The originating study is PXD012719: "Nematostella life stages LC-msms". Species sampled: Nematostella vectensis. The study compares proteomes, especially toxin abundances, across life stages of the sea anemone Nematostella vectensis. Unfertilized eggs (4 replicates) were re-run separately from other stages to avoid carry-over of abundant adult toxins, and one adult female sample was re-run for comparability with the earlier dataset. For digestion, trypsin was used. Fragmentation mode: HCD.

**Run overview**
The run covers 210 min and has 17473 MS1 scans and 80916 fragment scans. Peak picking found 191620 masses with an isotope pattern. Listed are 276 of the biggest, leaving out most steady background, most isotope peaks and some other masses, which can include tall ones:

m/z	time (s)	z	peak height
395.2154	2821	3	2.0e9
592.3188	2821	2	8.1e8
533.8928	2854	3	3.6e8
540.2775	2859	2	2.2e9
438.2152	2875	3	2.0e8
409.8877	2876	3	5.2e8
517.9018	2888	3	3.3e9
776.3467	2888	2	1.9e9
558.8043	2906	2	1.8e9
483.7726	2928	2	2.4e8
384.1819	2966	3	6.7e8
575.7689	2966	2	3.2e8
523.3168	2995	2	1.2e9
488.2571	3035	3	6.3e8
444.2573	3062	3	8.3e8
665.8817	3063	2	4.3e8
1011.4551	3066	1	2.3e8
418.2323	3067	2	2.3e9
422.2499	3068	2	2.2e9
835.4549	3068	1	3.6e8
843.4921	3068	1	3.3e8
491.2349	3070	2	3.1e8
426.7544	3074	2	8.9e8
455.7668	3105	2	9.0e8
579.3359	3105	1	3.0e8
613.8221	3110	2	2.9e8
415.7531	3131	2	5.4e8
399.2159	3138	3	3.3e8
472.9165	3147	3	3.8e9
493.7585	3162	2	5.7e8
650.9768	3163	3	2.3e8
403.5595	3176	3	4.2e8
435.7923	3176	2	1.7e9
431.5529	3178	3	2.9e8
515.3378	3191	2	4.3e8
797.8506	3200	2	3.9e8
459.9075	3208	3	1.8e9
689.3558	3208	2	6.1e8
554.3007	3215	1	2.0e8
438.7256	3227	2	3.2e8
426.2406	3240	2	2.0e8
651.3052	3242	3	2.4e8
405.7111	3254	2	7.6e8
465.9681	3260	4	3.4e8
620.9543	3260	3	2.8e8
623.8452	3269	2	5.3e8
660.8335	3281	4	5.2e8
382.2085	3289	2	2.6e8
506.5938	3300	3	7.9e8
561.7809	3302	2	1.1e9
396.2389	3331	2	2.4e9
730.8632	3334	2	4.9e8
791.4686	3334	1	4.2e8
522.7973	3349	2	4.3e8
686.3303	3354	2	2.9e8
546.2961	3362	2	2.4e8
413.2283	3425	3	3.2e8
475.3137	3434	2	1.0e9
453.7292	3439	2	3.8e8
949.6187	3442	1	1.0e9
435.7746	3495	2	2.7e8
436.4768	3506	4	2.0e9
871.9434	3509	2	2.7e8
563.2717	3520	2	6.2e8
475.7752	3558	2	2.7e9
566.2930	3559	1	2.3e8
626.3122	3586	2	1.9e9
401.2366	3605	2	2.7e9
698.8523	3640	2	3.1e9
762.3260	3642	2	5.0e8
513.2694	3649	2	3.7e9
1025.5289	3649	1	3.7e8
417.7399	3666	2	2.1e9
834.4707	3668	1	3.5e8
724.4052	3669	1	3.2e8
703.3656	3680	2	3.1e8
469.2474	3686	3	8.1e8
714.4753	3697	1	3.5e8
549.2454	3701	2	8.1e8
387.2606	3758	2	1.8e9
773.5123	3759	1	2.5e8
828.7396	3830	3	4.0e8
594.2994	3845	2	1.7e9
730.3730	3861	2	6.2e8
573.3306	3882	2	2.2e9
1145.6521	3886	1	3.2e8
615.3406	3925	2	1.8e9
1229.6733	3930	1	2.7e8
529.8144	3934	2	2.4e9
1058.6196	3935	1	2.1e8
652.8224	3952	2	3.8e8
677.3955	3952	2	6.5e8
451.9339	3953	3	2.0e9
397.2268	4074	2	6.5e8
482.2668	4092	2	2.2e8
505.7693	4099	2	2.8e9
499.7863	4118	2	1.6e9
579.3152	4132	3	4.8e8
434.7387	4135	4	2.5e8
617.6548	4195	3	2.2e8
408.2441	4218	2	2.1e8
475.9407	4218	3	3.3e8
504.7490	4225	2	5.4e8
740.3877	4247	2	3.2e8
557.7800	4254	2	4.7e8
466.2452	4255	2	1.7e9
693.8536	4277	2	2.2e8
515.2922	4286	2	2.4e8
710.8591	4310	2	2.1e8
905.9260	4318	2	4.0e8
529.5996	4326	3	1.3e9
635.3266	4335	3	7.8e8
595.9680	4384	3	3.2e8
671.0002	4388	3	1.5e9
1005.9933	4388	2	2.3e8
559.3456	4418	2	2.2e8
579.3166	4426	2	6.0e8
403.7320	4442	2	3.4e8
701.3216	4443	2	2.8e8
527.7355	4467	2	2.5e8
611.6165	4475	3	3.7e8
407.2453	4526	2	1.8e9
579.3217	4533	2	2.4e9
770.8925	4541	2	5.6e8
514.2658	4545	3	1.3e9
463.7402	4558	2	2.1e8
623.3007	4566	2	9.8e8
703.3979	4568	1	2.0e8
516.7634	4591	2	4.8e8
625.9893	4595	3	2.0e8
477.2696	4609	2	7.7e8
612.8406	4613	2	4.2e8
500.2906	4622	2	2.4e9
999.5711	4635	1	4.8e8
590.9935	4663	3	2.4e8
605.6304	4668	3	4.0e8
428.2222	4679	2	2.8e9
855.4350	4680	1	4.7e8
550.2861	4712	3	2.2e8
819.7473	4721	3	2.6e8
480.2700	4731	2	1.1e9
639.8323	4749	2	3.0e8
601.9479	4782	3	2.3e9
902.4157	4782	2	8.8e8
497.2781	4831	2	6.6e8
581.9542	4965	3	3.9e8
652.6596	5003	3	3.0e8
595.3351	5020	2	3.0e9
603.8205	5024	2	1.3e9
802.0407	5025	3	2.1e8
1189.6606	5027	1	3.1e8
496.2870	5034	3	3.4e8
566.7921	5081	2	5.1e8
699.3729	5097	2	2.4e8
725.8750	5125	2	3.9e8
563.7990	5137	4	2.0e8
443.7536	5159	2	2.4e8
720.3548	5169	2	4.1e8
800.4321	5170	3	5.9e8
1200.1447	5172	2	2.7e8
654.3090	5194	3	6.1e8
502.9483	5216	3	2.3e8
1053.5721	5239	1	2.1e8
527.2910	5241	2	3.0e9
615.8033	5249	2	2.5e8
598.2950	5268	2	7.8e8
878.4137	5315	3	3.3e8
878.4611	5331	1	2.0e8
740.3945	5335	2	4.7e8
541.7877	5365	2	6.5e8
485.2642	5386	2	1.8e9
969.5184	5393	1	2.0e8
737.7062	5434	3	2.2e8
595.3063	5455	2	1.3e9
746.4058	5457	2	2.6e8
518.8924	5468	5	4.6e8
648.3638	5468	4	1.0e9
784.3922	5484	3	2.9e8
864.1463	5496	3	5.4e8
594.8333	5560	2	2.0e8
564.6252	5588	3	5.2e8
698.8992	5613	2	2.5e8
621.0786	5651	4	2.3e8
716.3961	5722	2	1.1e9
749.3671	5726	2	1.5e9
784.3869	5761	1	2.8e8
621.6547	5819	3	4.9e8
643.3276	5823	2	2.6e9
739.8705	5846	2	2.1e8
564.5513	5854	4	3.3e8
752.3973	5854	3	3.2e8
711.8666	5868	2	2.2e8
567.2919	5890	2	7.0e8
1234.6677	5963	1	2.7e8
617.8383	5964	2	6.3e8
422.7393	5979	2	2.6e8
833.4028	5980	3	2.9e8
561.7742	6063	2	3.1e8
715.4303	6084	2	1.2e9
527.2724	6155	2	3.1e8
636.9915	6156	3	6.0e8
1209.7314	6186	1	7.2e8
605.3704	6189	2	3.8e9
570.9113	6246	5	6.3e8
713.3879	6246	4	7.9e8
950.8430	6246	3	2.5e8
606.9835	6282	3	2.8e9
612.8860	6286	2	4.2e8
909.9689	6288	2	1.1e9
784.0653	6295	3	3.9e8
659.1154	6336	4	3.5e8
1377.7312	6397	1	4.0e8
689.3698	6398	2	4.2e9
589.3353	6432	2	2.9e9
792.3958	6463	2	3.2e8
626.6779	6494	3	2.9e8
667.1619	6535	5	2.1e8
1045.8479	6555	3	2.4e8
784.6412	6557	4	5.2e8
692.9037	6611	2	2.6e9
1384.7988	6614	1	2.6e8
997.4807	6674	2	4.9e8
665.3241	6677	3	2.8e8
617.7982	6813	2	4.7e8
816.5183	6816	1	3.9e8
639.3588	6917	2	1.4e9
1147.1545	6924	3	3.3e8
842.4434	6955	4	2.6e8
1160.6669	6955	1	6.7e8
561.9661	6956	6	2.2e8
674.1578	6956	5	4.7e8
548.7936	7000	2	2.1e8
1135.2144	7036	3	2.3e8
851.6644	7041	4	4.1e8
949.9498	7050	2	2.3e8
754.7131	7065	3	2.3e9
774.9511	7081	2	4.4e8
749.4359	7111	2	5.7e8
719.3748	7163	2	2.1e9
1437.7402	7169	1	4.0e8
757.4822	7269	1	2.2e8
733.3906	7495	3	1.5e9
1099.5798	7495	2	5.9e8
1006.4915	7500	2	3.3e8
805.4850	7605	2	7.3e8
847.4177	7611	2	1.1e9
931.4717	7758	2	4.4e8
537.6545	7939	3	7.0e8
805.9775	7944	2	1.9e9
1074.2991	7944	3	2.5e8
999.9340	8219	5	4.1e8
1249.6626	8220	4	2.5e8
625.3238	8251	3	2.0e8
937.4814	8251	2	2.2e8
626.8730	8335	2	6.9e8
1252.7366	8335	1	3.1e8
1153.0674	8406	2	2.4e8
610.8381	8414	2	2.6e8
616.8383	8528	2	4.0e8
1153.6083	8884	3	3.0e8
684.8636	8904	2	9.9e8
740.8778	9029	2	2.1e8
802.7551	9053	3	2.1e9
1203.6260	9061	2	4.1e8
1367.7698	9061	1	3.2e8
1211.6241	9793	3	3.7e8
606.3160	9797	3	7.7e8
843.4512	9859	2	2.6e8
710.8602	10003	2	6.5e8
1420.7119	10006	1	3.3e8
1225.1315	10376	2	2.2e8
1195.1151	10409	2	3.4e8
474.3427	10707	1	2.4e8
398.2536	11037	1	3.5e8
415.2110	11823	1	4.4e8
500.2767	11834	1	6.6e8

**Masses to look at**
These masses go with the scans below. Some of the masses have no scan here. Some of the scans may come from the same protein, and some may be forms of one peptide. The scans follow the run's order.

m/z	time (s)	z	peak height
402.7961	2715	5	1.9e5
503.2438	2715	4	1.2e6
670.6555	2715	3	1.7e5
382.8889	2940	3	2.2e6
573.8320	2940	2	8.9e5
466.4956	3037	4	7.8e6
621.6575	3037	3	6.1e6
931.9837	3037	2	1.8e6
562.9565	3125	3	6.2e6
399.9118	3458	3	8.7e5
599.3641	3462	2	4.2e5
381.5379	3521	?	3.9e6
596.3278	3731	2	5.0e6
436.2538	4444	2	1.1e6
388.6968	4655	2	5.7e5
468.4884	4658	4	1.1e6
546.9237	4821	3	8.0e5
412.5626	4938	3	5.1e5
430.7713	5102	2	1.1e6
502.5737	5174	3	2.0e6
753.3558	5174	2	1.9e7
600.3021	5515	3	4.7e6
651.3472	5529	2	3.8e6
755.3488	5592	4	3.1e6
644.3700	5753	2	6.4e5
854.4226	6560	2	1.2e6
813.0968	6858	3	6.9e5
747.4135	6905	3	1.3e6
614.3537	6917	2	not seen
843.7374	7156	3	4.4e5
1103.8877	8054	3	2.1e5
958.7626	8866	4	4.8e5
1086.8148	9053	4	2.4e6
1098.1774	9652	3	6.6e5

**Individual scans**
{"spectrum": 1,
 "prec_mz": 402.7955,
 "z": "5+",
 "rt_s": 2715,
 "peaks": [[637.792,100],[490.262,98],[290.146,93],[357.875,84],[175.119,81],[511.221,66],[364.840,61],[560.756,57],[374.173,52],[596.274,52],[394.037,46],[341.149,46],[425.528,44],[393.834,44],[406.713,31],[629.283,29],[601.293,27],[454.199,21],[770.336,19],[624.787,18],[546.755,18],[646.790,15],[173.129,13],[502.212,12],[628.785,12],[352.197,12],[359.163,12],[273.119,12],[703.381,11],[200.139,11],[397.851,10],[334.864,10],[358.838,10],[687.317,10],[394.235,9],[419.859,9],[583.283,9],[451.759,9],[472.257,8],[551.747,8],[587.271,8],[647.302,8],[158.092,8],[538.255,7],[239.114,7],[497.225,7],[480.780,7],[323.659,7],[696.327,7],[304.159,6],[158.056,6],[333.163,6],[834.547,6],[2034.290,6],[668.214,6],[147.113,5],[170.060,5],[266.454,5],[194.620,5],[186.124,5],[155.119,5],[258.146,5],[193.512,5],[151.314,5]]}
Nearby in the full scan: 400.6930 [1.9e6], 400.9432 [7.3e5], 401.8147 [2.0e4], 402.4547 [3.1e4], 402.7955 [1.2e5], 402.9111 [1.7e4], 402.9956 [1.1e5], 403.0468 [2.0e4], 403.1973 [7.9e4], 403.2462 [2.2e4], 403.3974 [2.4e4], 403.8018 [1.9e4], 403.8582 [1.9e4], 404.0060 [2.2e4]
Assignment: HTQEHHHNVATVESLDR
ID confidence: 99%
Next best: none in contention
From: UspA domain-containing protein (NEMVEDRAFT_v1g246422, A7SNQ4)
Peaks accounted for:
  158.092 y1-NH3
  175.119 y1
  239.114 b2
  273.119 y2-NH3
  290.146 y2
  341.149 b8³⁺
  374.173 b9³⁺
  397.851 b10³⁺
  454.199 b7²⁺
  490.262 y4
  502.212 b8-H2O²⁺
  511.221 b8²⁺
  551.747 b9-H2O²⁺
  560.756 b9²⁺
  587.271 b10-H2O²⁺
  596.274 b10²⁺
  601.293 y5-H2O
  637.792 b11-H2O²⁺
  696.327 b12²⁺
  770.336 b6

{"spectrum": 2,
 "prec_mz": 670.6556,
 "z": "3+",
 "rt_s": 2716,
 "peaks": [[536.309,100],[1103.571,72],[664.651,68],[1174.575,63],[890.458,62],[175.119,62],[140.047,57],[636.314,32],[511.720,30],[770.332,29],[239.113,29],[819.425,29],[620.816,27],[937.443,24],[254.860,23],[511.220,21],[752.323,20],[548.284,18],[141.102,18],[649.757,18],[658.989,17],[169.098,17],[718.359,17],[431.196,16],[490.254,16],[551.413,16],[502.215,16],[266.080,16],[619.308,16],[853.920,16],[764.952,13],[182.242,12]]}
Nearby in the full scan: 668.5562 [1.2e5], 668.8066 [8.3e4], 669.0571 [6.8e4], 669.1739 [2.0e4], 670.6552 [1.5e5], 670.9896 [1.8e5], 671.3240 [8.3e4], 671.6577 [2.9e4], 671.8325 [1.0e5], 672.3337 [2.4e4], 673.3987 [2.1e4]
Same neutral mass as scan 1, at another charge and at about the same time. The peaks in common include scan 1's b2, b6, b8²⁺, y1 and y4.
Assignment: HTQEHHHNVATVESLDR
ID confidence: 99%
Next best: none in contention
From: UspA domain-containing protein (NEMVEDRAFT_v1g246422, A7SNQ4)
Peaks accounted for:
  175.119 y1
  239.113 b2
  490.254 y4
  502.215 b8-H2O²⁺
  511.220 b8²⁺
  619.308 y5
  620.816 y11²⁺
  664.651 precursor-H2O³⁺
  718.359 y6
  752.323 b6-H2O
  770.332 b6
  819.425 y7
  890.458 y8
  1103.571 y10

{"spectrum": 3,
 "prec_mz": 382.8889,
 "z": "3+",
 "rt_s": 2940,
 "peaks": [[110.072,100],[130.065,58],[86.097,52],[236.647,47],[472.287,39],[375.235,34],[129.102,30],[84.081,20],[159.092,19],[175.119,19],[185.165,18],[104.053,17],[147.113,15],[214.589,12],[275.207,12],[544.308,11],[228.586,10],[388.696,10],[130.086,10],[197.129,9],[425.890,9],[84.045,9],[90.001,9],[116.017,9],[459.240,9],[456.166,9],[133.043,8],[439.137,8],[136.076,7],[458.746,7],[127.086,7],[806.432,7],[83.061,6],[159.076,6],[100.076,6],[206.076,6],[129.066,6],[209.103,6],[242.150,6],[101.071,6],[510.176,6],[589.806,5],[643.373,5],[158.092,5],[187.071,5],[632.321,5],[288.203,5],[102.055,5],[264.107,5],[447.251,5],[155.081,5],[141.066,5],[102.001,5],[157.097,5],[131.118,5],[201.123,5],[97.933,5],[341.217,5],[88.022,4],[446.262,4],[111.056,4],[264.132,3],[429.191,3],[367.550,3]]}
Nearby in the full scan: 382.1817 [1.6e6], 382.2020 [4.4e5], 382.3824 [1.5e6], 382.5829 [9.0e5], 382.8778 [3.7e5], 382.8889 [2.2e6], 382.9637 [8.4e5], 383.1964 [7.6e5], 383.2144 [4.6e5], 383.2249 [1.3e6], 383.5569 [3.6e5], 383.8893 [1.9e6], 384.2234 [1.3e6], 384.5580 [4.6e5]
Assignment: VLQYVGPDKK
ID confidence: 99%
Next best: none in contention
From: Uncharacterized protein (NEMVEDRAFT_v1g186779, A7S7Y8)
Peaks accounted for:
  84.045 Imm-Q-NH3
  84.081 Imm-K-NH3
  86.097 Imm-L/I
  101.071 Imm-Q
  129.102 y1-H2O
  130.086 y1-NH3
  136.076 Imm-Y
  147.113 y1
  185.165 a2
  275.207 y2
  341.217 b3
  458.746 y8-H2O²⁺
  459.240 y8-NH3²⁺
  544.308 y5
  643.373 y6
  806.432 y7

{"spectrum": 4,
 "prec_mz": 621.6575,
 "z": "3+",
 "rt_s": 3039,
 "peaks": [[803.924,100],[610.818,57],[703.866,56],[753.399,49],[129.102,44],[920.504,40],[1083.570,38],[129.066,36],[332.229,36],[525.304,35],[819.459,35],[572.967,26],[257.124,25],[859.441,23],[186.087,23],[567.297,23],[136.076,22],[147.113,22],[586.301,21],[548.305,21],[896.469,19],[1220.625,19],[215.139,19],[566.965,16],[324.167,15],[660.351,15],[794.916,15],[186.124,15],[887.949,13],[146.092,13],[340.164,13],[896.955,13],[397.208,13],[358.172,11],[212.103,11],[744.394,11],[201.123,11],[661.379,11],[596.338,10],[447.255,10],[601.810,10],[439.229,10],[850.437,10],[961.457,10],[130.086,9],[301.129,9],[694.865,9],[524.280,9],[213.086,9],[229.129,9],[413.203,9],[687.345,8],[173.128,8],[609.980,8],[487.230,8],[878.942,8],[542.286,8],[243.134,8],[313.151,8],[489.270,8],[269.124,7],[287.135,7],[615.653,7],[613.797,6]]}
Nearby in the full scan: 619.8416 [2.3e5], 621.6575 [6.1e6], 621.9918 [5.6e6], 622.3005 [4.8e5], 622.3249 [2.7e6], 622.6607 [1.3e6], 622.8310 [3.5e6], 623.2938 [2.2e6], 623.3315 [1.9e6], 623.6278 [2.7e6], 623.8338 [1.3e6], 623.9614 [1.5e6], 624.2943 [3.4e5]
Assignment: AGQTVSVHYTGTLTDGKK
ID confidence: 99%
Next best: none in contention
From: peptidylprolyl isomerase (NEMVEDRAFT_v1g137650, A7SY88)
Peaks accounted for:
  129.066 b2
  129.102 y1-H2O
  130.086 y1-NH3
  136.076 Imm-Y
  147.113 y1
  173.128 internal TV-CO
  186.087 internal GQ
  186.124 internal GK
  201.123 internal TV
  215.139 internal TL
  229.129 a3
  257.124 b3
  269.124 internal GQT-H2O
  287.135 internal GQT
  301.129 internal HY
  324.167 internal SVH
  332.229 y3
  340.164 b4-H2O
  358.172 b4
  439.229 b5-H2O
  447.255 y4
  487.230 internal SVHY
  542.286 y10²⁺
  548.305 y5
  601.810 y11-H2O²⁺
  610.818 y11²⁺
  615.653 precursor-H2O³⁺
  660.351 y12²⁺
  694.865 y13-H2O²⁺
  703.866 y13²⁺
  744.394 y14-H2O²⁺
  753.399 y14²⁺
  794.916 y15-H2O²⁺
  803.924 y15²⁺
  819.459 y8
  859.441 y16-NH3²⁺
  887.949 y17-NH3²⁺
  896.469 y17²⁺
  920.504 y9
  1083.570 y10
  1220.625 y11

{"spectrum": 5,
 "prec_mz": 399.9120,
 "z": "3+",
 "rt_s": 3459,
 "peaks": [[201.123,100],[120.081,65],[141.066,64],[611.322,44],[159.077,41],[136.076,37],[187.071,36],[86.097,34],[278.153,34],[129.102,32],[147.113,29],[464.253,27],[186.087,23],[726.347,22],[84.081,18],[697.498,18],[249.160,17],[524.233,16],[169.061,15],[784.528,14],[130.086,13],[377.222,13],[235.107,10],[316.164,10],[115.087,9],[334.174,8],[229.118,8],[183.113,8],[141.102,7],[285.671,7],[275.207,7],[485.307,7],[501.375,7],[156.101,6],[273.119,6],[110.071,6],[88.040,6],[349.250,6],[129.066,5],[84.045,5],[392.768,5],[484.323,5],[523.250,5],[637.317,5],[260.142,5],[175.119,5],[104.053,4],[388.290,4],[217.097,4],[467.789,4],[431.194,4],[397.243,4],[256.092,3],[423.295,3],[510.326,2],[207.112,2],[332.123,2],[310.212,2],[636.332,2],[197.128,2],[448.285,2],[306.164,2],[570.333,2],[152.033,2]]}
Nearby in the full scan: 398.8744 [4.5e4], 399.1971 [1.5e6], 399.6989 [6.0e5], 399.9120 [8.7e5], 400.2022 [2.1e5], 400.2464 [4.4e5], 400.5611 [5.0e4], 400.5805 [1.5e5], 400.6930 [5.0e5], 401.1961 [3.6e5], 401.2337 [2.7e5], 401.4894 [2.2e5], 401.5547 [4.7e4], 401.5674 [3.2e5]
Assignment: DIGQSPVLLKK
ID confidence: 99%
Next best: none in contention
From: Lambda-crystallin homolog (NEMVEDRAFT_v1g168735, A7SBT1)
Peaks accounted for:
  84.045 Imm-Q-NH3
  84.081 Imm-K-NH3
  86.097 Imm-L/I
  88.040 a1
  129.102 y1-H2O
  130.086 y1-NH3
  147.113 y1
  201.123 a2
  229.118 b2
  273.119 internal GQS
  275.207 y2
  310.212 internal PVL
  349.250 y6²⁺
  388.290 y3
  392.768 y7²⁺
  397.243 internal SPVL
  423.295 internal PVLL
  448.285 y8-NH3²⁺
  485.307 y9²⁺
  501.375 y4
  697.498 y6
  784.528 y7
Likely also present: ADFSVMK (2+), giving b2 187.071, y2 278.153, y3 377.222, y4 464.253, y5 611.322, y6 726.347

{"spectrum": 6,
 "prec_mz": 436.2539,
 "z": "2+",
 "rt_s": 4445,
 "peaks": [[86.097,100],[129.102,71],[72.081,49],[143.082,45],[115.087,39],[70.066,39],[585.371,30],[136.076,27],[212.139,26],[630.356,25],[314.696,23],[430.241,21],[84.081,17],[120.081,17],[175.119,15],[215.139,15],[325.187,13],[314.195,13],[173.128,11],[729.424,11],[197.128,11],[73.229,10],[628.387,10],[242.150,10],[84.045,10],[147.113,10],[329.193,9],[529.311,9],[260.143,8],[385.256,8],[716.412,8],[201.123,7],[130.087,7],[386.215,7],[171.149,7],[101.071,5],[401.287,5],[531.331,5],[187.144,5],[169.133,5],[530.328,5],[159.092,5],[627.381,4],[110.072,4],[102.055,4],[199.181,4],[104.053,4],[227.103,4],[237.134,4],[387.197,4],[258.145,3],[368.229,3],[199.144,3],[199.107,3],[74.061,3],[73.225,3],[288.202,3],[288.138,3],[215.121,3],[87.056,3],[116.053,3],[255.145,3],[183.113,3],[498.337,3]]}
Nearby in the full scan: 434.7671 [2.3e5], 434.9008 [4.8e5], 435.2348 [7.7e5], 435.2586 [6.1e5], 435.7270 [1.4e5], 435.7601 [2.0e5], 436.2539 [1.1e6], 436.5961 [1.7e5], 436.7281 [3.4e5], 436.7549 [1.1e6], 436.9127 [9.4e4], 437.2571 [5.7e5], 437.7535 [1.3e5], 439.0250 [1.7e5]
Assignment: (+43.01)-VVTVTGPR
ID confidence: 90%
Next best: none in contention
From: Large ribosomal subunit protein uL6 (NEMVEDRAFT_v1g242566, A7S3C2)
Peaks accounted for:
  70.066 Imm-P
  72.081 Imm-V
  74.061 Imm-T
  115.087 a1
  143.082 b1
  175.119 y1
  242.150 b2
  255.145 y2-NH3
  258.145 internal VTG
  325.187 b3-H2O
  329.193 y3
  430.241 y4
  529.311 y5
  630.356 y6
  729.424 y7

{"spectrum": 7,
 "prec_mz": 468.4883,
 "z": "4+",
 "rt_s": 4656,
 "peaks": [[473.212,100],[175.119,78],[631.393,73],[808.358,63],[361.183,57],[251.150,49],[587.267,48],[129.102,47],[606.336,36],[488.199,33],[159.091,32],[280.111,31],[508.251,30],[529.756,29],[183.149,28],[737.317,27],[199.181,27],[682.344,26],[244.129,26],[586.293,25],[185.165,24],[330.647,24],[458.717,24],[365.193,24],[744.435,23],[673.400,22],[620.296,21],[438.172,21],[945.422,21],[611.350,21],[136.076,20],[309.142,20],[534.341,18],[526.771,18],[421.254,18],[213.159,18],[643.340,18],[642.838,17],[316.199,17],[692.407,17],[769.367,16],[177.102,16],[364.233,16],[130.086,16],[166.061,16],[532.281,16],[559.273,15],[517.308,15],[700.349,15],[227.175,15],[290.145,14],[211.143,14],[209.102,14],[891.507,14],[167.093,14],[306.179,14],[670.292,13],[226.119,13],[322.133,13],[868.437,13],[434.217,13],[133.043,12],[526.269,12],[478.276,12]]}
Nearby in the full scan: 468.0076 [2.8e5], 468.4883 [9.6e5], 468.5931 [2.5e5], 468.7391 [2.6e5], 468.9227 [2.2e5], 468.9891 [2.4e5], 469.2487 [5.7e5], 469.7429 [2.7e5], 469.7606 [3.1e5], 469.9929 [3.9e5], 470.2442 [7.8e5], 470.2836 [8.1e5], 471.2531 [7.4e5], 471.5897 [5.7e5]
Assignment: KDDEVLLIHANDFADR
ID confidence: 99%
Next best: none in contention
From: UspA domain-containing protein (NEMVEDRAFT_v1g246422, A7SNQ4)
Peaks accounted for:
  175.119 y1
  226.119 b2-H2O
  244.129 b2
  290.145 y2
  361.183 y3
  364.233 internal LIH
  438.172 internal HAND
  473.212 y8²⁺
  488.199 b4
  508.251 y4
  529.756 y9²⁺
  559.273 a5
  586.293 y10²⁺
  587.267 b5
  642.838 y11²⁺
  643.340 y11²⁺+i
  682.344 b12²⁺
  700.349 b6
  737.317 y6
  808.358 y7
  945.422 y8
Likely also present: LHNIAGPLC(+57.02)FAGDVVRK (4+), giving b2 251.150, b3 365.193, b4 478.276, b6 606.336, y6 673.400, y7 744.435, y8 891.507

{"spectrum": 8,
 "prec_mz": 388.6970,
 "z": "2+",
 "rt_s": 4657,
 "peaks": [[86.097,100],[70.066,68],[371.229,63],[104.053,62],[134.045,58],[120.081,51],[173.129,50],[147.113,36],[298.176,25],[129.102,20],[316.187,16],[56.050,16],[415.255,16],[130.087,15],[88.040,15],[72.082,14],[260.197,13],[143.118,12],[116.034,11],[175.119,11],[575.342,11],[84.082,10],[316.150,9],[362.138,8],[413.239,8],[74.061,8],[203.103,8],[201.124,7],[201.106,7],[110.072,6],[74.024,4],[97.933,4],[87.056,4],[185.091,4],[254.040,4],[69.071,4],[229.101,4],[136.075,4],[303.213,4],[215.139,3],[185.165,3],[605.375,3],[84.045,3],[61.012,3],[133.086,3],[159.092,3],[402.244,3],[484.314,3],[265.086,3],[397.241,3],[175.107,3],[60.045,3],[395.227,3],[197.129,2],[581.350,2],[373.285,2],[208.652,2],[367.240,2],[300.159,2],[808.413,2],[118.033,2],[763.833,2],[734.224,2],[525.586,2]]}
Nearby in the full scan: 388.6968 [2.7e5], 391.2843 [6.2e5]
Assignment: TTIVPMD
ID confidence: 60%
Next best: none in contention
From: Large ribosomal subunit protein uL6 (NEMVEDRAFT_v1g242566, A7S3C2), if the peptide is right
Peaks accounted for:
  70.066 Imm-P
  72.082 Imm-V
  74.061 a1
  86.097 Imm-L/I
  88.040 Imm-D
  104.053 Imm-M
  116.034 y1-H2O
  134.045 y1
  175.107 a2
  185.091 b2-H2O
  197.129 internal VP
  201.106 internal PM-CO
  203.103 b2
  215.139 internal TI
  229.101 internal PM
  265.086 y2
  298.176 b3-H2O
  316.187 b3
  362.138 y3
  397.241 b4-H2O
  415.255 b4

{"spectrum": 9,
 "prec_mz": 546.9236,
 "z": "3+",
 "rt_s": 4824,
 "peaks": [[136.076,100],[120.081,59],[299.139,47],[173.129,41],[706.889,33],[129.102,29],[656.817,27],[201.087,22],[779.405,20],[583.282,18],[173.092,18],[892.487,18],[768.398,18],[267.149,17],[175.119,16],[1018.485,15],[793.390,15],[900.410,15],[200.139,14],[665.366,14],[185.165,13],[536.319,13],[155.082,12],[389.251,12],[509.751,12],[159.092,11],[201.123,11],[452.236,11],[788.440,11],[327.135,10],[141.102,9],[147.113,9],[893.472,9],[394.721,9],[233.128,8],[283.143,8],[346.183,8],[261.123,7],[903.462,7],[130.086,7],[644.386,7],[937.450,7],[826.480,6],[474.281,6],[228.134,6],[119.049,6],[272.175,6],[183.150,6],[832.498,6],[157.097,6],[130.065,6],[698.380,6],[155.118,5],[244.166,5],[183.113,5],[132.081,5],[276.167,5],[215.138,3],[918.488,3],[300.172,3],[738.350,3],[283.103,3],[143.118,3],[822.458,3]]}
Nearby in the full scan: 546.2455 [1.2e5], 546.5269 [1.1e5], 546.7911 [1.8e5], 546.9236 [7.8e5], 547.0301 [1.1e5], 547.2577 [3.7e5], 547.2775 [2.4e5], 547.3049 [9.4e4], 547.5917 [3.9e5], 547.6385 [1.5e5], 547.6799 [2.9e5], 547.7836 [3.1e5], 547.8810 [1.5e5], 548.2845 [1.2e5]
Assignment: YYFFDDGSGLKGNR
ID confidence: 99%
Next best: none in contention
From: Signal peptidase complex subunit 3 (NEMVEDRAFT_v1g94933, A7RVL8)
Peaks accounted for:
  120.081 Imm-F
  136.076 Imm-Y
  175.119 y1
  299.139 a2
  327.135 b2
  346.183 y3
  394.721 y8²⁺
  452.236 y9²⁺
  474.281 y4
  509.751 y10²⁺
  583.282 y11²⁺
  644.386 y6
  656.817 y12²⁺
  738.350 y13²⁺
  788.440 y8
  903.462 y9
  1018.485 y10

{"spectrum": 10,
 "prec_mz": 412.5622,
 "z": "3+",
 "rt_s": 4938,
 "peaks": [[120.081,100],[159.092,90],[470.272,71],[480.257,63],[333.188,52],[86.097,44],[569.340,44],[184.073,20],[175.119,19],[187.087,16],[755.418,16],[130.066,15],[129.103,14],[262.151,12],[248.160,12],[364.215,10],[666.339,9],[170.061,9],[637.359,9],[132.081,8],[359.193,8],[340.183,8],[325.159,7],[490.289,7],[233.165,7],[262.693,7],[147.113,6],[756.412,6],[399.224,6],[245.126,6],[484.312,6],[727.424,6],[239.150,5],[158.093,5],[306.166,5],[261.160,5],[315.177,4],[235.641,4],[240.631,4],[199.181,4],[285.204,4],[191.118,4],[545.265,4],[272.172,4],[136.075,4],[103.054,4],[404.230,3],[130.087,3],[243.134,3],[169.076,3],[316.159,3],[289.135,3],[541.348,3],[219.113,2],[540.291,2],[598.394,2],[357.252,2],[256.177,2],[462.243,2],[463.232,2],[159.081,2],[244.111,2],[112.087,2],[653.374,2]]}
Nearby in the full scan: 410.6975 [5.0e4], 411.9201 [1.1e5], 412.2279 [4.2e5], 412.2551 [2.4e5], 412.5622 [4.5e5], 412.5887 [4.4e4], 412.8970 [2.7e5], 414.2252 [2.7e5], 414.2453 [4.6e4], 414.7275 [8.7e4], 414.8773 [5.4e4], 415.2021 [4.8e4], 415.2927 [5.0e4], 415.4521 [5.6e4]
Assignment: VRVDVWFASR isolated at M+1
ID confidence: 99%
Next best: none in contention
From: Large ribosomal subunit protein uL6 (NEMVEDRAFT_v1g242566, A7S3C2)
Peaks accounted for:
  112.087 Imm-R-NH3
  120.081 b2-NH3²⁺
  158.093 y1-NH3
  159.092 Imm-W
  175.119 y1
  191.118 internal FA-CO
  219.113 internal FA
  235.641 b4²⁺
  239.150 b2-NH3
  240.631 y4²⁺
  245.126 y2-NH3
  256.177 b2
  262.151 y2
  315.177 y3-H2O
  316.159 y3-NH3
  325.159 y5-NH3²⁺
  333.188 y3
  462.243 y4-H2O
  463.232 y4-NH3
  470.272 b4
  480.257 y4
  541.348 a5
  569.340 b5
  666.339 y5
  727.424 a6
  755.418 b6

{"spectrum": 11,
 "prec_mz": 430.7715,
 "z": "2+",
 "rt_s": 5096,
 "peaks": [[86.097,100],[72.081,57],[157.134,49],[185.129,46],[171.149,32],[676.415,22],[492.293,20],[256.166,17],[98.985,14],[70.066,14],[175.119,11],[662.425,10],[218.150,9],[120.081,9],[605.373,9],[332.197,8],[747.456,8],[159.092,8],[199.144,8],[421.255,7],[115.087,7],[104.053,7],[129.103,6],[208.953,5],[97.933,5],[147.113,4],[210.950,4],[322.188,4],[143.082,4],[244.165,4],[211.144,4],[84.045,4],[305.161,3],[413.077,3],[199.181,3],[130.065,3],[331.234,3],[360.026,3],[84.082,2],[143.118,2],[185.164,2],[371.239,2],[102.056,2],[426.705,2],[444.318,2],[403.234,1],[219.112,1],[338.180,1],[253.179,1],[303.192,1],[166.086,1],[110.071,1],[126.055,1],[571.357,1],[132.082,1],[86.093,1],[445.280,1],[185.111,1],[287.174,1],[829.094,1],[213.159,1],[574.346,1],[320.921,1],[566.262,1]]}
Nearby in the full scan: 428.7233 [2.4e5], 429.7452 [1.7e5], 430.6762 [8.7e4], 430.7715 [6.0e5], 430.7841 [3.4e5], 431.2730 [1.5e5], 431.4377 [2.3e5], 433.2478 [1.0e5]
Assignment: LAALAVFR
ID confidence: 99%
Next best: none in contention
From: Lambda-crystallin homolog (NEMVEDRAFT_v1g168735, A7SBT1)
Peaks accounted for:
  72.081 Imm-V
  86.097 Imm-L/I
  115.087 internal AA-CO
  120.081 Imm-F
  143.082 internal AA
  157.134 a2
  175.119 y1
  185.129 b2
  256.166 b3
  303.192 y5²⁺
  305.161 y2-NH3
  322.188 y2
  421.255 y3
  492.293 y4
  605.373 y5
  676.415 y6
  747.456 y7

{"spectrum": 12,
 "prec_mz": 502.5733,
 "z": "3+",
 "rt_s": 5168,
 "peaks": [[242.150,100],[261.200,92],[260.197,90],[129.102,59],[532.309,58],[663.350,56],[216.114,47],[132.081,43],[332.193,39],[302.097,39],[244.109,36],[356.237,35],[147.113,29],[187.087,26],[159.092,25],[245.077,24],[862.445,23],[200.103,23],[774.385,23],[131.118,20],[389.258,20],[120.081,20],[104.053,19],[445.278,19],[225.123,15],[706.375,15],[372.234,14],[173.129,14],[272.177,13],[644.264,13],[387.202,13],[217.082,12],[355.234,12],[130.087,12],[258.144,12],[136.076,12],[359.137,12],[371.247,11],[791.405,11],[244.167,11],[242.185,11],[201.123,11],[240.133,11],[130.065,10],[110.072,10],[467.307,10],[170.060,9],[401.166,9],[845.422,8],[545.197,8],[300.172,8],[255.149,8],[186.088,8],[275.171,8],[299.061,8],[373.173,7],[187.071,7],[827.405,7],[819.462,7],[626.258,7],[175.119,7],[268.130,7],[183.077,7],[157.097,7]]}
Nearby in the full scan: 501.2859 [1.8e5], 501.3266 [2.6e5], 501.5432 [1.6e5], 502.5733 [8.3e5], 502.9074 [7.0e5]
Assignment: GWDEGVAQMSLGQK
ID confidence: 99%
Next best: none in contention
From: peptidylprolyl isomerase (NEMVEDRAFT_v1g137650, A7SY88)
Peaks accounted for:
  104.053 Imm-M
  129.102 y1-H2O
  130.087 y1-NH3
  147.113 y1
  159.092 Imm-W
  216.114 a2
  244.109 b2
  258.144 y2-NH3
  275.171 y2
  302.097 internal DEG
  332.193 y3
  359.137 b3
  387.202 y7-H2O²⁺
  401.166 internal DEGV
  445.278 y4
  532.309 y5
  545.197 b5
  626.258 b6-H2O
  644.264 b6
  663.350 y6
  774.385 y7-NH3
  791.405 y7
  845.422 y8-NH3
  862.445 y8

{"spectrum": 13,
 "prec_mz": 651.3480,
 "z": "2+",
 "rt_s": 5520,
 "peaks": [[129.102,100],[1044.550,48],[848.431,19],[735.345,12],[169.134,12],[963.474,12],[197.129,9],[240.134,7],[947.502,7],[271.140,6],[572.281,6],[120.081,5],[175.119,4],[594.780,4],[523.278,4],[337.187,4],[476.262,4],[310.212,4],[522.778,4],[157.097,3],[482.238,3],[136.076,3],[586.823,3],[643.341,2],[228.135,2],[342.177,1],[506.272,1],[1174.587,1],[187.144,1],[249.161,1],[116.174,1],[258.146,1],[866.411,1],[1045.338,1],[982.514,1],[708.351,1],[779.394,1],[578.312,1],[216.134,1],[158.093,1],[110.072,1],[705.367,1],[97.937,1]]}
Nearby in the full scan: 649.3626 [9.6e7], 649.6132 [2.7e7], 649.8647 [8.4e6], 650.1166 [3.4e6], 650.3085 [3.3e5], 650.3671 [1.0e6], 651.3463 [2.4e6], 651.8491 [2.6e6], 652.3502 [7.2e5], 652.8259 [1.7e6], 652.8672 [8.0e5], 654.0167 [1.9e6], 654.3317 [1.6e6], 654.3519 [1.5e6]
Assignment: (+42.01)-SKPVLYSYFR
ID confidence: 99%
Next best: none in contention
From: Uncharacterized protein (NEMVEDRAFT_v1g186779, A7S7Y8)
Peaks accounted for:
  120.081 Imm-F
  136.076 Imm-Y
  158.093 y1-NH3
  169.134 internal PV-CO
  175.119 y1
  197.129 internal PV
  240.134 b2-H2O
  258.146 b2
  310.212 internal PVL
  337.187 b3-H2O
  482.238 b8-NH3²⁺
  522.778 y8²⁺
  523.278 y8²⁺+i
  572.281 y4
  578.312 y9-NH3²⁺
  586.823 y9²⁺
  735.345 y5
  848.431 y6
  947.502 y7
  963.474 b8-NH3
  1044.550 y8

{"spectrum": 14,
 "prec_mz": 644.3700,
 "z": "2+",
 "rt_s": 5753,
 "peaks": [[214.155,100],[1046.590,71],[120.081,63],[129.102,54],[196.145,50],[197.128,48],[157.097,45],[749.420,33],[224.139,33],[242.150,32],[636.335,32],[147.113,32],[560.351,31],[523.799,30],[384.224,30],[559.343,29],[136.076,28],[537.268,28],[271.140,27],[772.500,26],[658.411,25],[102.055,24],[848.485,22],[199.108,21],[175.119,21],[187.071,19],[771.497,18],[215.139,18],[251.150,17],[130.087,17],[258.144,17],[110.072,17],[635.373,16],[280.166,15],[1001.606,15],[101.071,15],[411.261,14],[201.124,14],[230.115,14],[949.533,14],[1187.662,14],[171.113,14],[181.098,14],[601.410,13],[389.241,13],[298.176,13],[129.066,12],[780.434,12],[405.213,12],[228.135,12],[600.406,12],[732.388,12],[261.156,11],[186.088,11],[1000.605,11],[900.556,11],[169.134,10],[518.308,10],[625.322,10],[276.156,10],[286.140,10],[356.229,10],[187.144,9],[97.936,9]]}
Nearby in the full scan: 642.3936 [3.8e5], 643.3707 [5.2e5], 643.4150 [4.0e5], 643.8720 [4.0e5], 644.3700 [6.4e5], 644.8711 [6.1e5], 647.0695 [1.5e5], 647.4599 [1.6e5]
Assignment: QLPTVIVFEGGK
ID confidence: 99%
Next best: none in contention
From: Thioredoxin domain-containing protein (NEMVEDRAFT_v1g236721, A7RXF6)
Peaks accounted for:
  101.071 a1
  102.055 Imm-E
  120.081 Imm-F
  129.102 y1-H2O
  130.087 y1-NH3
  147.113 y1
  214.155 a2
  224.139 b2-H2O
  242.150 b2
  261.156 y3
  280.166 internal PTV-H2O
  298.176 internal PTV
  411.261 internal LPTV
  523.799 y10²⁺
  537.268 y5
  636.335 y6
  732.388 y7-NH3
  749.420 y7
  848.485 y8
  949.533 y9
  1046.590 y10

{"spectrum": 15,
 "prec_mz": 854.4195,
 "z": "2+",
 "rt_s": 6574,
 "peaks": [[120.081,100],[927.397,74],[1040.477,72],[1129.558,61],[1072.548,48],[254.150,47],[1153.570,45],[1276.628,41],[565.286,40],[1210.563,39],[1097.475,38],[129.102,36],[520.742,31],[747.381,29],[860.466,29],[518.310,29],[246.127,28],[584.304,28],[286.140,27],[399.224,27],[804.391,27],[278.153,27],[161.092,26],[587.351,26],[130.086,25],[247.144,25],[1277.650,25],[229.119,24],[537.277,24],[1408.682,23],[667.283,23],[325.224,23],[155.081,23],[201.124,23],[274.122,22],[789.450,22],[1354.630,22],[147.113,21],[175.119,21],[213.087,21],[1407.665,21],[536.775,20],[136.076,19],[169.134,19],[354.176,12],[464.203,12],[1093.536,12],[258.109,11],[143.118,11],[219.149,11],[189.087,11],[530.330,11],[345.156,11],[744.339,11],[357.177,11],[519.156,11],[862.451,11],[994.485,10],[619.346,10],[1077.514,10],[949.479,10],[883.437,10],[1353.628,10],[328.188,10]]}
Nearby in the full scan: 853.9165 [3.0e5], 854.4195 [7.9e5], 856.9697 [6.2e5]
Assignment: AVDLVLSC(+57.02)VDNFEAR
ID confidence: 90%
Next best: none in contention
From: Ubiquitin-like modifier-activating enzyme 5 (NEMVEDRAFT_v1g189522, A7SGA5)
Peaks accounted for:
  120.081 Imm-F
  143.118 a2
  175.119 y1
  286.140 b3
  399.224 b4
  1072.548 b10
  1097.475 y9
  1210.563 y10

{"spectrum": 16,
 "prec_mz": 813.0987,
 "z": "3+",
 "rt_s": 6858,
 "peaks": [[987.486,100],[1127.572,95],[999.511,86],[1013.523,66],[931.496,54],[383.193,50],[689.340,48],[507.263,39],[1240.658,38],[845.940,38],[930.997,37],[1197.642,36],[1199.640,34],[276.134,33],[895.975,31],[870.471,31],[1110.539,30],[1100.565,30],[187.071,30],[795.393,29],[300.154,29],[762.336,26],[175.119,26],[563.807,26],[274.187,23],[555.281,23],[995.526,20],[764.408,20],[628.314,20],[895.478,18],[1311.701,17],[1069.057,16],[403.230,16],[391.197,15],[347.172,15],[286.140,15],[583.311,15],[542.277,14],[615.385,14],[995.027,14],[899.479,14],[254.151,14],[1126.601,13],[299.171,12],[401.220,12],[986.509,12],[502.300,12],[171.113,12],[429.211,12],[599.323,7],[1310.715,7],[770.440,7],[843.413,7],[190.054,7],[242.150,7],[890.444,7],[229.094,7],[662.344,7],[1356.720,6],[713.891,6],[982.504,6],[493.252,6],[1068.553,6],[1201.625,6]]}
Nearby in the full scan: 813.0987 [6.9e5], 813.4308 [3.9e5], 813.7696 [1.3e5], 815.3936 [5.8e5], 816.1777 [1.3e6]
Assignment: AVYAHFPINIAIQEN(-17.03)GTLVEVR
ID confidence: 70%
Next best: none in contention
From: Large ribosomal subunit protein uL6 (NEMVEDRAFT_v1g242566, A7S3C2), if the peptide is right
Peaks accounted for:
  171.113 b2
  175.119 y1
  242.150 internal IQ
  274.187 y2
  299.171 internal NIA
  403.230 y3
  502.300 y4
  507.263 b9²⁺
  542.277 b5
  555.281 y10-H2O²⁺
  563.807 b10²⁺
  599.323 b11²⁺
  615.385 y5
  689.340 b6
  870.471 y8
  899.479 b8
  999.511 y9
  1013.523 b9
  1110.539 y10-NH3
  1126.601 b10
  1127.572 y10
  1197.642 b11
  1240.658 y11
  1310.715 b12
  1311.701 y12

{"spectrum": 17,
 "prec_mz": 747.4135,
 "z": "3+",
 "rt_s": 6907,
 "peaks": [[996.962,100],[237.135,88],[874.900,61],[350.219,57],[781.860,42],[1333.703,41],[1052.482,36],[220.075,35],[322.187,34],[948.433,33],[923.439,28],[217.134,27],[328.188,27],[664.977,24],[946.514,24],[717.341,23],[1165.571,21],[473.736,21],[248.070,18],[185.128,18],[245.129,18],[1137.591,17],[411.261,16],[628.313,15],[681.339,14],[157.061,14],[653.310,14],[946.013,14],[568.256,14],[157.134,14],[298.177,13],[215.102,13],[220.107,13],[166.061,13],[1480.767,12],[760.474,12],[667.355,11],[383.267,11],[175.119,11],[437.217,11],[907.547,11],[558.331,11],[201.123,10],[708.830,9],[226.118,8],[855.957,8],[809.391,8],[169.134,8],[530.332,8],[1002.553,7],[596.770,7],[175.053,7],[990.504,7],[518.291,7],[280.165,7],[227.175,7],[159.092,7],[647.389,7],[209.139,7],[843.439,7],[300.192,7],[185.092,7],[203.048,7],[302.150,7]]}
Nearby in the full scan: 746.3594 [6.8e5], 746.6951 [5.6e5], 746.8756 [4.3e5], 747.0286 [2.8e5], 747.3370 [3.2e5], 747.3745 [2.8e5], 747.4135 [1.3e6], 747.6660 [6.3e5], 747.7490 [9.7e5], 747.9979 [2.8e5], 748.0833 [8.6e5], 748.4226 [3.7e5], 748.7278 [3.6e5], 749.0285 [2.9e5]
Assignment: VHIPSLLFPVFEETIKNEK
ID confidence: 90%
Next best: none in contention
From: Phytanoyl-CoA dioxygenase (NEMVEDRAFT_v1g238707, A7RJA0)
Peaks accounted for:
  209.139 a2
  237.135 b2
  280.165 internal IPS-H2O
  298.177 internal IPS
  350.219 b3
  411.261 internal IPSL
  518.291 y4
  558.331 internal PSLLF
  647.389 b6
  667.355 y11²⁺
  760.474 b7
  907.547 b8
  946.013 y16²⁺
  946.514 y16²⁺+i
  990.504 y8
  1002.553 y17²⁺
  1137.591 y9
  1333.703 y11
  1480.767 y12

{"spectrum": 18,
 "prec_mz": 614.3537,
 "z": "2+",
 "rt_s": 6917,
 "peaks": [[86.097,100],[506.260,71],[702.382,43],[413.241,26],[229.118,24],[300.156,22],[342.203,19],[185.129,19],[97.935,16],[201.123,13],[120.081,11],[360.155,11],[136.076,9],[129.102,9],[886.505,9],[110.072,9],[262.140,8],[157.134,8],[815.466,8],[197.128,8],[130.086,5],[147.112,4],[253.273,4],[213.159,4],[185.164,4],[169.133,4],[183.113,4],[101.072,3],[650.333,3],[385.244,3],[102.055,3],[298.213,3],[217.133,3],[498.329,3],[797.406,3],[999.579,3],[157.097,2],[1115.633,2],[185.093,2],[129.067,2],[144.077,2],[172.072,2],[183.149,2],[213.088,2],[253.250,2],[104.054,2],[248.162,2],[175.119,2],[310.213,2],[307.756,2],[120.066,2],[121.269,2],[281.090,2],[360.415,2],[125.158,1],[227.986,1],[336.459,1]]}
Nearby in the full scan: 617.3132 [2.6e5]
Assignment: IDIALPVPFDK
ID confidence: 99%
Next best: none in contention
From: Phytanoyl-CoA dioxygenase (NEMVEDRAFT_v1g238707, A7RJA0)
Peaks accounted for:
  86.097 Imm-L/I
  120.081 Imm-F
  129.102 y1-H2O
  130.086 y1-NH3
  147.112 y1
  157.134 internal IA-CO
  169.133 internal PV-CO
  185.129 internal IA
  197.128 internal PV
  201.123 a2
  229.118 b2
  262.140 y2
  298.213 internal IAL
  300.156 internal DIA
  310.213 internal LPV
  342.203 b3
  360.155 internal PFD
  385.244 a4
  413.241 b4
  506.260 y4
  702.382 y6
  815.466 y7
  886.505 y8
  999.579 y9

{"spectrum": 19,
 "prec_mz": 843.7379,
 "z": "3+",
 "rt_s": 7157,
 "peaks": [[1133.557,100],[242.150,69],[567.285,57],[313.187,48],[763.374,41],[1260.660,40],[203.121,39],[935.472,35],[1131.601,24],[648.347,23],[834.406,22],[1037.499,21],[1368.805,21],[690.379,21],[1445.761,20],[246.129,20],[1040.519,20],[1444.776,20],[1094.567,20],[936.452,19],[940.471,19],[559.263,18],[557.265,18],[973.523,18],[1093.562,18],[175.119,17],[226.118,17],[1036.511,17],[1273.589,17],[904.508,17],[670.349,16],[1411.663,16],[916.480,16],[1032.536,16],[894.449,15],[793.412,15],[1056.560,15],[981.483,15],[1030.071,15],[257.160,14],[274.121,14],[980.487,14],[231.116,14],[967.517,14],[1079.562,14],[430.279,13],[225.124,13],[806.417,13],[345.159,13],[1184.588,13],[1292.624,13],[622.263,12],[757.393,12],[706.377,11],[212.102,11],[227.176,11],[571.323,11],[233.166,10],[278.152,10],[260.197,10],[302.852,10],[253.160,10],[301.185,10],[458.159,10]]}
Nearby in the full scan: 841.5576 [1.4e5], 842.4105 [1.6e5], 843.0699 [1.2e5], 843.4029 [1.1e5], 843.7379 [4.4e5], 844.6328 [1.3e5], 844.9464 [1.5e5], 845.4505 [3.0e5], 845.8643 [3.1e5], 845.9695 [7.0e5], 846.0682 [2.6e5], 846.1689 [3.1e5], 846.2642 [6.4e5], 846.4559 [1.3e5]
Assignment: STLSWIGFSEEGTPTTADSMGVVR isolated at M+1
ID confidence: 90%
Next best: none in contention
From: WD repeat and HMG-box DNA-binding protein 1 (NEMVEDRAFT_v1g20744, A7RUQ2)
Peaks accounted for:
  175.119 y1
  257.160 y2-NH3
  430.279 y4
  557.265 b5-H2O
  567.285 y11²⁺
  648.347 y6
  670.349 b6-H2O
  763.374 y7
  834.406 y8
  935.472 y9
  1036.511 y10
  1133.557 y11

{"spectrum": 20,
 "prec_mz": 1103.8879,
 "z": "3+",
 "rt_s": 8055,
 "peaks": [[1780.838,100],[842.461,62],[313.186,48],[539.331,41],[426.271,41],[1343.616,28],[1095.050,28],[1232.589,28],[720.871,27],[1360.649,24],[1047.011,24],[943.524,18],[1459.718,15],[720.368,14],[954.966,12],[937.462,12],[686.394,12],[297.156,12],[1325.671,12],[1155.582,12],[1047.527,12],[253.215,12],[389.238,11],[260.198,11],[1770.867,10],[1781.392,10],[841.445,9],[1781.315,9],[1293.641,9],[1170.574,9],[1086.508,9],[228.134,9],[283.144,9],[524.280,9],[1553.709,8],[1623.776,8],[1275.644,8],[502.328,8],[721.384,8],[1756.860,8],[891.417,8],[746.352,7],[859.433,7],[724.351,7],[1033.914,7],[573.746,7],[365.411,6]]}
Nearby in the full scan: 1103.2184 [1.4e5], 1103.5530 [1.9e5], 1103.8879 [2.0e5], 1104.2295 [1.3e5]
Assignment: LVTTTDDLPQALNGVFYVQEC(+57.02)TPENLELK isolated at M+2
ID confidence: 80%
Next best: LVTTTDDLPQALN(+0.98)GVFYVQEC(+57.02)TPENLELK isolated at M+1 [5%]
From: Lambda-crystallin homolog (NEMVEDRAFT_v1g168735, A7SBT1)
Peaks accounted for, taking the likeliest candidate:
  260.198 y2
  297.156 internal PQA
  313.186 internal QAL
  389.238 y3
  502.328 y4
  524.280 internal PQALN
  746.352 b7
  841.445 b8-H2O
  842.461 y7
  859.433 b8
  943.524 y8
  954.966 y16-NH3²⁺
  1086.508 y9-NH3
  1155.582 b11
  1232.589 y10
  1343.616 y11-NH3
  1360.649 y11
  1459.718 y12

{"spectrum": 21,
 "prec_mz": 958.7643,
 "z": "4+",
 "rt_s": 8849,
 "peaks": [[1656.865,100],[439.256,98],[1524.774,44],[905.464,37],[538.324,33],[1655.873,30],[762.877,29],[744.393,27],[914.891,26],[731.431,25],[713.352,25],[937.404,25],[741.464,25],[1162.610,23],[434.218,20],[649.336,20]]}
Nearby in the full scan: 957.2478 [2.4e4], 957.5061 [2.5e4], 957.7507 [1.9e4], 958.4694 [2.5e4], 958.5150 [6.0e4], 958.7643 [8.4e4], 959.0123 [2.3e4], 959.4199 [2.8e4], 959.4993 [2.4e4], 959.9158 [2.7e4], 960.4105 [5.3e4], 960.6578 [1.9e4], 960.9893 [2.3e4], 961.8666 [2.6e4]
Assignment: C(+57.02)IVAHPINPPYYVPLVEVIPAPWTDASVIEQTIK isolated at M+2
ID confidence: 60%
Next best: none in contention
From: Lambda-crystallin homolog (NEMVEDRAFT_v1g168735, A7SBT1), if the peptide is right
Peaks accounted for:
  439.256 internal PLVE
  538.324 internal PLVEV
  713.352 b12²⁺
  731.431 y6
  744.393 y13²⁺
  762.877 b13²⁺
  905.464 b8
  1524.774 b13
  1655.873 y15
  1656.865 y15+i

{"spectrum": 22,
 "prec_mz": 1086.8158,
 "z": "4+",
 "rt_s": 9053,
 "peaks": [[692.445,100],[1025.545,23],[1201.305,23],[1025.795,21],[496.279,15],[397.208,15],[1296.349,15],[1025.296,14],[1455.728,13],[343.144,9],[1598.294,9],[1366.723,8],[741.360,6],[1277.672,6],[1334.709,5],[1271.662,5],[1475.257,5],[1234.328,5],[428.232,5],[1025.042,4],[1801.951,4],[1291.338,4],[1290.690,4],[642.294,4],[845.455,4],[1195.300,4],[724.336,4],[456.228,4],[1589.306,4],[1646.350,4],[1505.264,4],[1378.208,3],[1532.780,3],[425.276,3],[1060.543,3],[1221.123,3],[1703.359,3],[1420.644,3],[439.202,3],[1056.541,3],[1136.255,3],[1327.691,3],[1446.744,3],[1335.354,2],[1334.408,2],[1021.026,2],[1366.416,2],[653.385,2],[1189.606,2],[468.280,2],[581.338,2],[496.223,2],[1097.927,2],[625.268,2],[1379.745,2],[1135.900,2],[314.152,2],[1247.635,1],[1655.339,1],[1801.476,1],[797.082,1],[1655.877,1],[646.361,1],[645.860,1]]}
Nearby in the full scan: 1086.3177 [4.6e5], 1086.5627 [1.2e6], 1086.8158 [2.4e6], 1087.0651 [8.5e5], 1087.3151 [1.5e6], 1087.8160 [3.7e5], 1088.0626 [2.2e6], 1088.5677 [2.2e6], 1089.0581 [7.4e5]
Assignment: MNPIGEVPTLIIDGHTLTQSIGIMEYLDETRPDPPLLPR isolated at M+2
ID confidence: 90%
Next best: none in contention
From: Uncharacterized protein (NEMVEDRAFT_v1g186779, A7S7Y8)
Peaks accounted for:
  343.144 b3
  397.208 internal PIGE
  425.276 internal PTLI
  428.232 a4
  439.202 b4-NH3
  456.228 b4
  496.223 b5-NH3
  496.279 internal PIGEV
  581.338 y10²⁺
  625.268 b6-NH3
  642.294 b6
  645.860 y11²⁺
  646.361 y11²⁺+i
  653.385 internal PTLIID
  692.445 y6
  724.336 b7-NH3
  741.360 b7
  1025.042 y37⁴⁺
  1025.296 y37⁴⁺+i
  1025.545 y37⁴⁺+2i
  1025.795 y37⁴⁺+3i
  1056.541 y18²⁺
  1201.305 y32³⁺
  1234.328 y33³⁺
  1296.349 y35³⁺
  1327.691 y23²⁺
  1378.208 y24²⁺
  1446.744 y25²⁺
  1475.257 y26²⁺
  1532.780 y27²⁺
  1589.306 y28²⁺
  1801.476 y32²⁺
  1801.951 b17

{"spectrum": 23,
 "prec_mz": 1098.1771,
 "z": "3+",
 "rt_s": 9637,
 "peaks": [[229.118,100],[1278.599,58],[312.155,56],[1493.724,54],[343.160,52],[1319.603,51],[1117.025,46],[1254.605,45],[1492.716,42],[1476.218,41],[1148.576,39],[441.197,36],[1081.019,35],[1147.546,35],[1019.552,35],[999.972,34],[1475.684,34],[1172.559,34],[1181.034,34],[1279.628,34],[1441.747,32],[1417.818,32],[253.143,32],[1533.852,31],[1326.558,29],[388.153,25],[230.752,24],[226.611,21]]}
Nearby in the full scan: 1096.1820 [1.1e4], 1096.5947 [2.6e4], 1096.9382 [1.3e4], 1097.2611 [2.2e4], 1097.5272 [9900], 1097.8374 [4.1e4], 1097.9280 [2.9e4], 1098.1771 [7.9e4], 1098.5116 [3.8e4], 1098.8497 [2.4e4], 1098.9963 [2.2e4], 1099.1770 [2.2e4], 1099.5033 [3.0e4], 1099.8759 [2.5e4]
Assignment: DINPDVEFEAYN(+0.98)YDITLMENFNHFLAR isolated at M+1
ID confidence: 55%
Next best: DINPDVEFEAYNYDITLMENFNHFLAR isolated at M+2 [35%]
From: Ubiquitin-like modifier-activating enzyme 5 (NEMVEDRAFT_v1g189522, A7SGA5)
Peaks accounted for, taking the likeliest candidate:
  229.118 b2
  312.155 internal PDV
  343.160 b3
  441.197 internal PDVE
  999.972 y16²⁺
  1117.025 y18²⁺
  1147.546 y9
  1172.559 y19-H2O²⁺
  1278.599 y10
  1319.603 y21²⁺
  1475.684 y12-NH3
  1492.716 y12
  1493.724 y12+i

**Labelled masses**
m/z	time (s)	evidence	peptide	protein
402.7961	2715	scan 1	HTQEHHHNVATVESLDR	UspA domain-containing protein (A7SNQ4)
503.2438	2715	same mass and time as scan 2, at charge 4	HTQEHHHNVATVESLDR	UspA domain-containing protein (A7SNQ4)
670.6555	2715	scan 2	HTQEHHHNVATVESLDR	UspA domain-containing protein (A7SNQ4)
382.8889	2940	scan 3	VLQYVGPDKK	Uncharacterized protein (A7S7Y8)
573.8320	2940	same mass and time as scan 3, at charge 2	VLQYVGPDKK	Uncharacterized protein (A7S7Y8)
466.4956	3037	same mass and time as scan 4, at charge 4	AGQTVSVHYTGTLTDGKK	peptidylprolyl isomerase (A7SY88)
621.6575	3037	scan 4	AGQTVSVHYTGTLTDGKK	peptidylprolyl isomerase (A7SY88)
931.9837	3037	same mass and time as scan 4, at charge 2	AGQTVSVHYTGTLTDGKK	peptidylprolyl isomerase (A7SY88)
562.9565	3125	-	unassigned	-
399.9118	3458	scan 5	DIGQSPVLLKK	Lambda-crystallin homolog (A7SBT1)
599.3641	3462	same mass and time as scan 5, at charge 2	DIGQSPVLLKK	Lambda-crystallin homolog (A7SBT1)
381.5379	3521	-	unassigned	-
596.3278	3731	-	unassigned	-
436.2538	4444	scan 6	(+43.01)-VVTVTGPR	Large ribosomal subunit protein uL6 (A7S3C2)
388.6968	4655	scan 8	TTIVPMD (uncertain)	Large ribosomal subunit protein uL6 (A7S3C2), if the peptide is right
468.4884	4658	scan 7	KDDEVLLIHANDFADR	UspA domain-containing protein (A7SNQ4)
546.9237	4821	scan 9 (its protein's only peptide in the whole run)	YYFFDDGSGLKGNR	Signal peptidase complex subunit 3 (A7RVL8) (rests on one peptide)
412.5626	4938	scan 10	VRVDVWFASR isolated at M+1	Large ribosomal subunit protein uL6 (A7S3C2)
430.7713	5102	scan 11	LAALAVFR	Lambda-crystallin homolog (A7SBT1)
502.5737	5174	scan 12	GWDEGVAQMSLGQK	peptidylprolyl isomerase (A7SY88)
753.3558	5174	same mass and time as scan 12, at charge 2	GWDEGVAQMSLGQK	peptidylprolyl isomerase (A7SY88)
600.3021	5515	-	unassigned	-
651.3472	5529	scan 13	(+42.01)-SKPVLYSYFR	Uncharacterized protein (A7S7Y8)
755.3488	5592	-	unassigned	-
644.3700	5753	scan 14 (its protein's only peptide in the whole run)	QLPTVIVFEGGK	Thioredoxin domain-containing protein (A7RXF6) (rests on one peptide)
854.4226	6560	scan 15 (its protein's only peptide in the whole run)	AVDLVLSC(+57.02)VDNFEAR	Ubiquitin-like modifier-activating enzyme 5 (A7SGA5) (rests on one peptide)
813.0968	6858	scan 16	AVYAHFPINIAIQEN(-17.03)GTLVEVR (uncertain)	Large ribosomal subunit protein uL6 (A7S3C2), if the peptide is right
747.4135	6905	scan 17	VHIPSLLFPVFEETIKNEK	Phytanoyl-CoA dioxygenase (A7RJA0)
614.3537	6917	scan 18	IDIALPVPFDK	Phytanoyl-CoA dioxygenase (A7RJA0)
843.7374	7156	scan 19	STLSWIGFSEEGTPTTADSMGVVR isolated at M+1	WD repeat and HMG-box DNA-binding protein 1 (A7RUQ2)
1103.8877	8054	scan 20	LVTTTDDLPQALNGVFYVQEC(+57.02)TPENLELK isolated at M+2 (uncertain)	Lambda-crystallin homolog (A7SBT1)
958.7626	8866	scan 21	C(+57.02)IVAHPINPPYYVPLVEVIPAPWTDASVIEQTIK isolated at M+2 (uncertain)	Lambda-crystallin homolog (A7SBT1), if the peptide is right
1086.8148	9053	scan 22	MNPIGEVPTLIIDGHTLTQSIGIMEYLDETRPDPPLLPR isolated at M+2	Uncharacterized protein (A7S7Y8)
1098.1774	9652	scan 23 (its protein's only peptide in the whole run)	DINPDVEFEAYN(+0.98)YDITLMENFNHFLAR isolated at M+1 (uncertain)	Ubiquitin-like modifier-activating enzyme 5 (A7SGA5) (rests on one peptide)

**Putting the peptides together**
- Scans 1, 2 and 7: 2 peptides of UspA domain-containing protein (NEMVEDRAFT_v1g246422, A7SNQ4). These scans cover residues 34-66 of its 169 residues.
- Scans 3, 13 and 22: 3 peptides of Uncharacterized protein (NEMVEDRAFT_v1g186779, A7S7Y8). These scans cover residues 2-11, 51-89 and 117-126 of its 215 residues.
- Scans 4 and 12: 2 peptides of peptidylprolyl isomerase (NEMVEDRAFT_v1g137650, A7SY88). These scans cover residues 19-36 and 59-72 of its 100 residues.
- Scans 5, 11 and 20: 3 peptides of Lambda-crystallin homolog (NEMVEDRAFT_v1g168735, A7SBT1). These scans cover residues 77-105, 182-192 and 308-315 of its 322 residues. Scan 21 may belong here too.
- Scans 6 and 10: 2 peptides of Large ribosomal subunit protein uL6 (NEMVEDRAFT_v1g242566, A7S3C2). These scans cover residues 24-31 and 53-62 of its 189 residues. Scans 8 and 16 may belong here too.
- Scans 15 and 23: 2 peptides of Ubiquitin-like modifier-activating enzyme 5 (NEMVEDRAFT_v1g189522, A7SGA5). These scans cover residues 130-156 and 166-180 of its 264 residues.
- Scans 17 and 18: 2 peptides of Phytanoyl-CoA dioxygenase (NEMVEDRAFT_v1g238707, A7RJA0). These scans cover residues 119-137 and 319-329 of its 347 residues.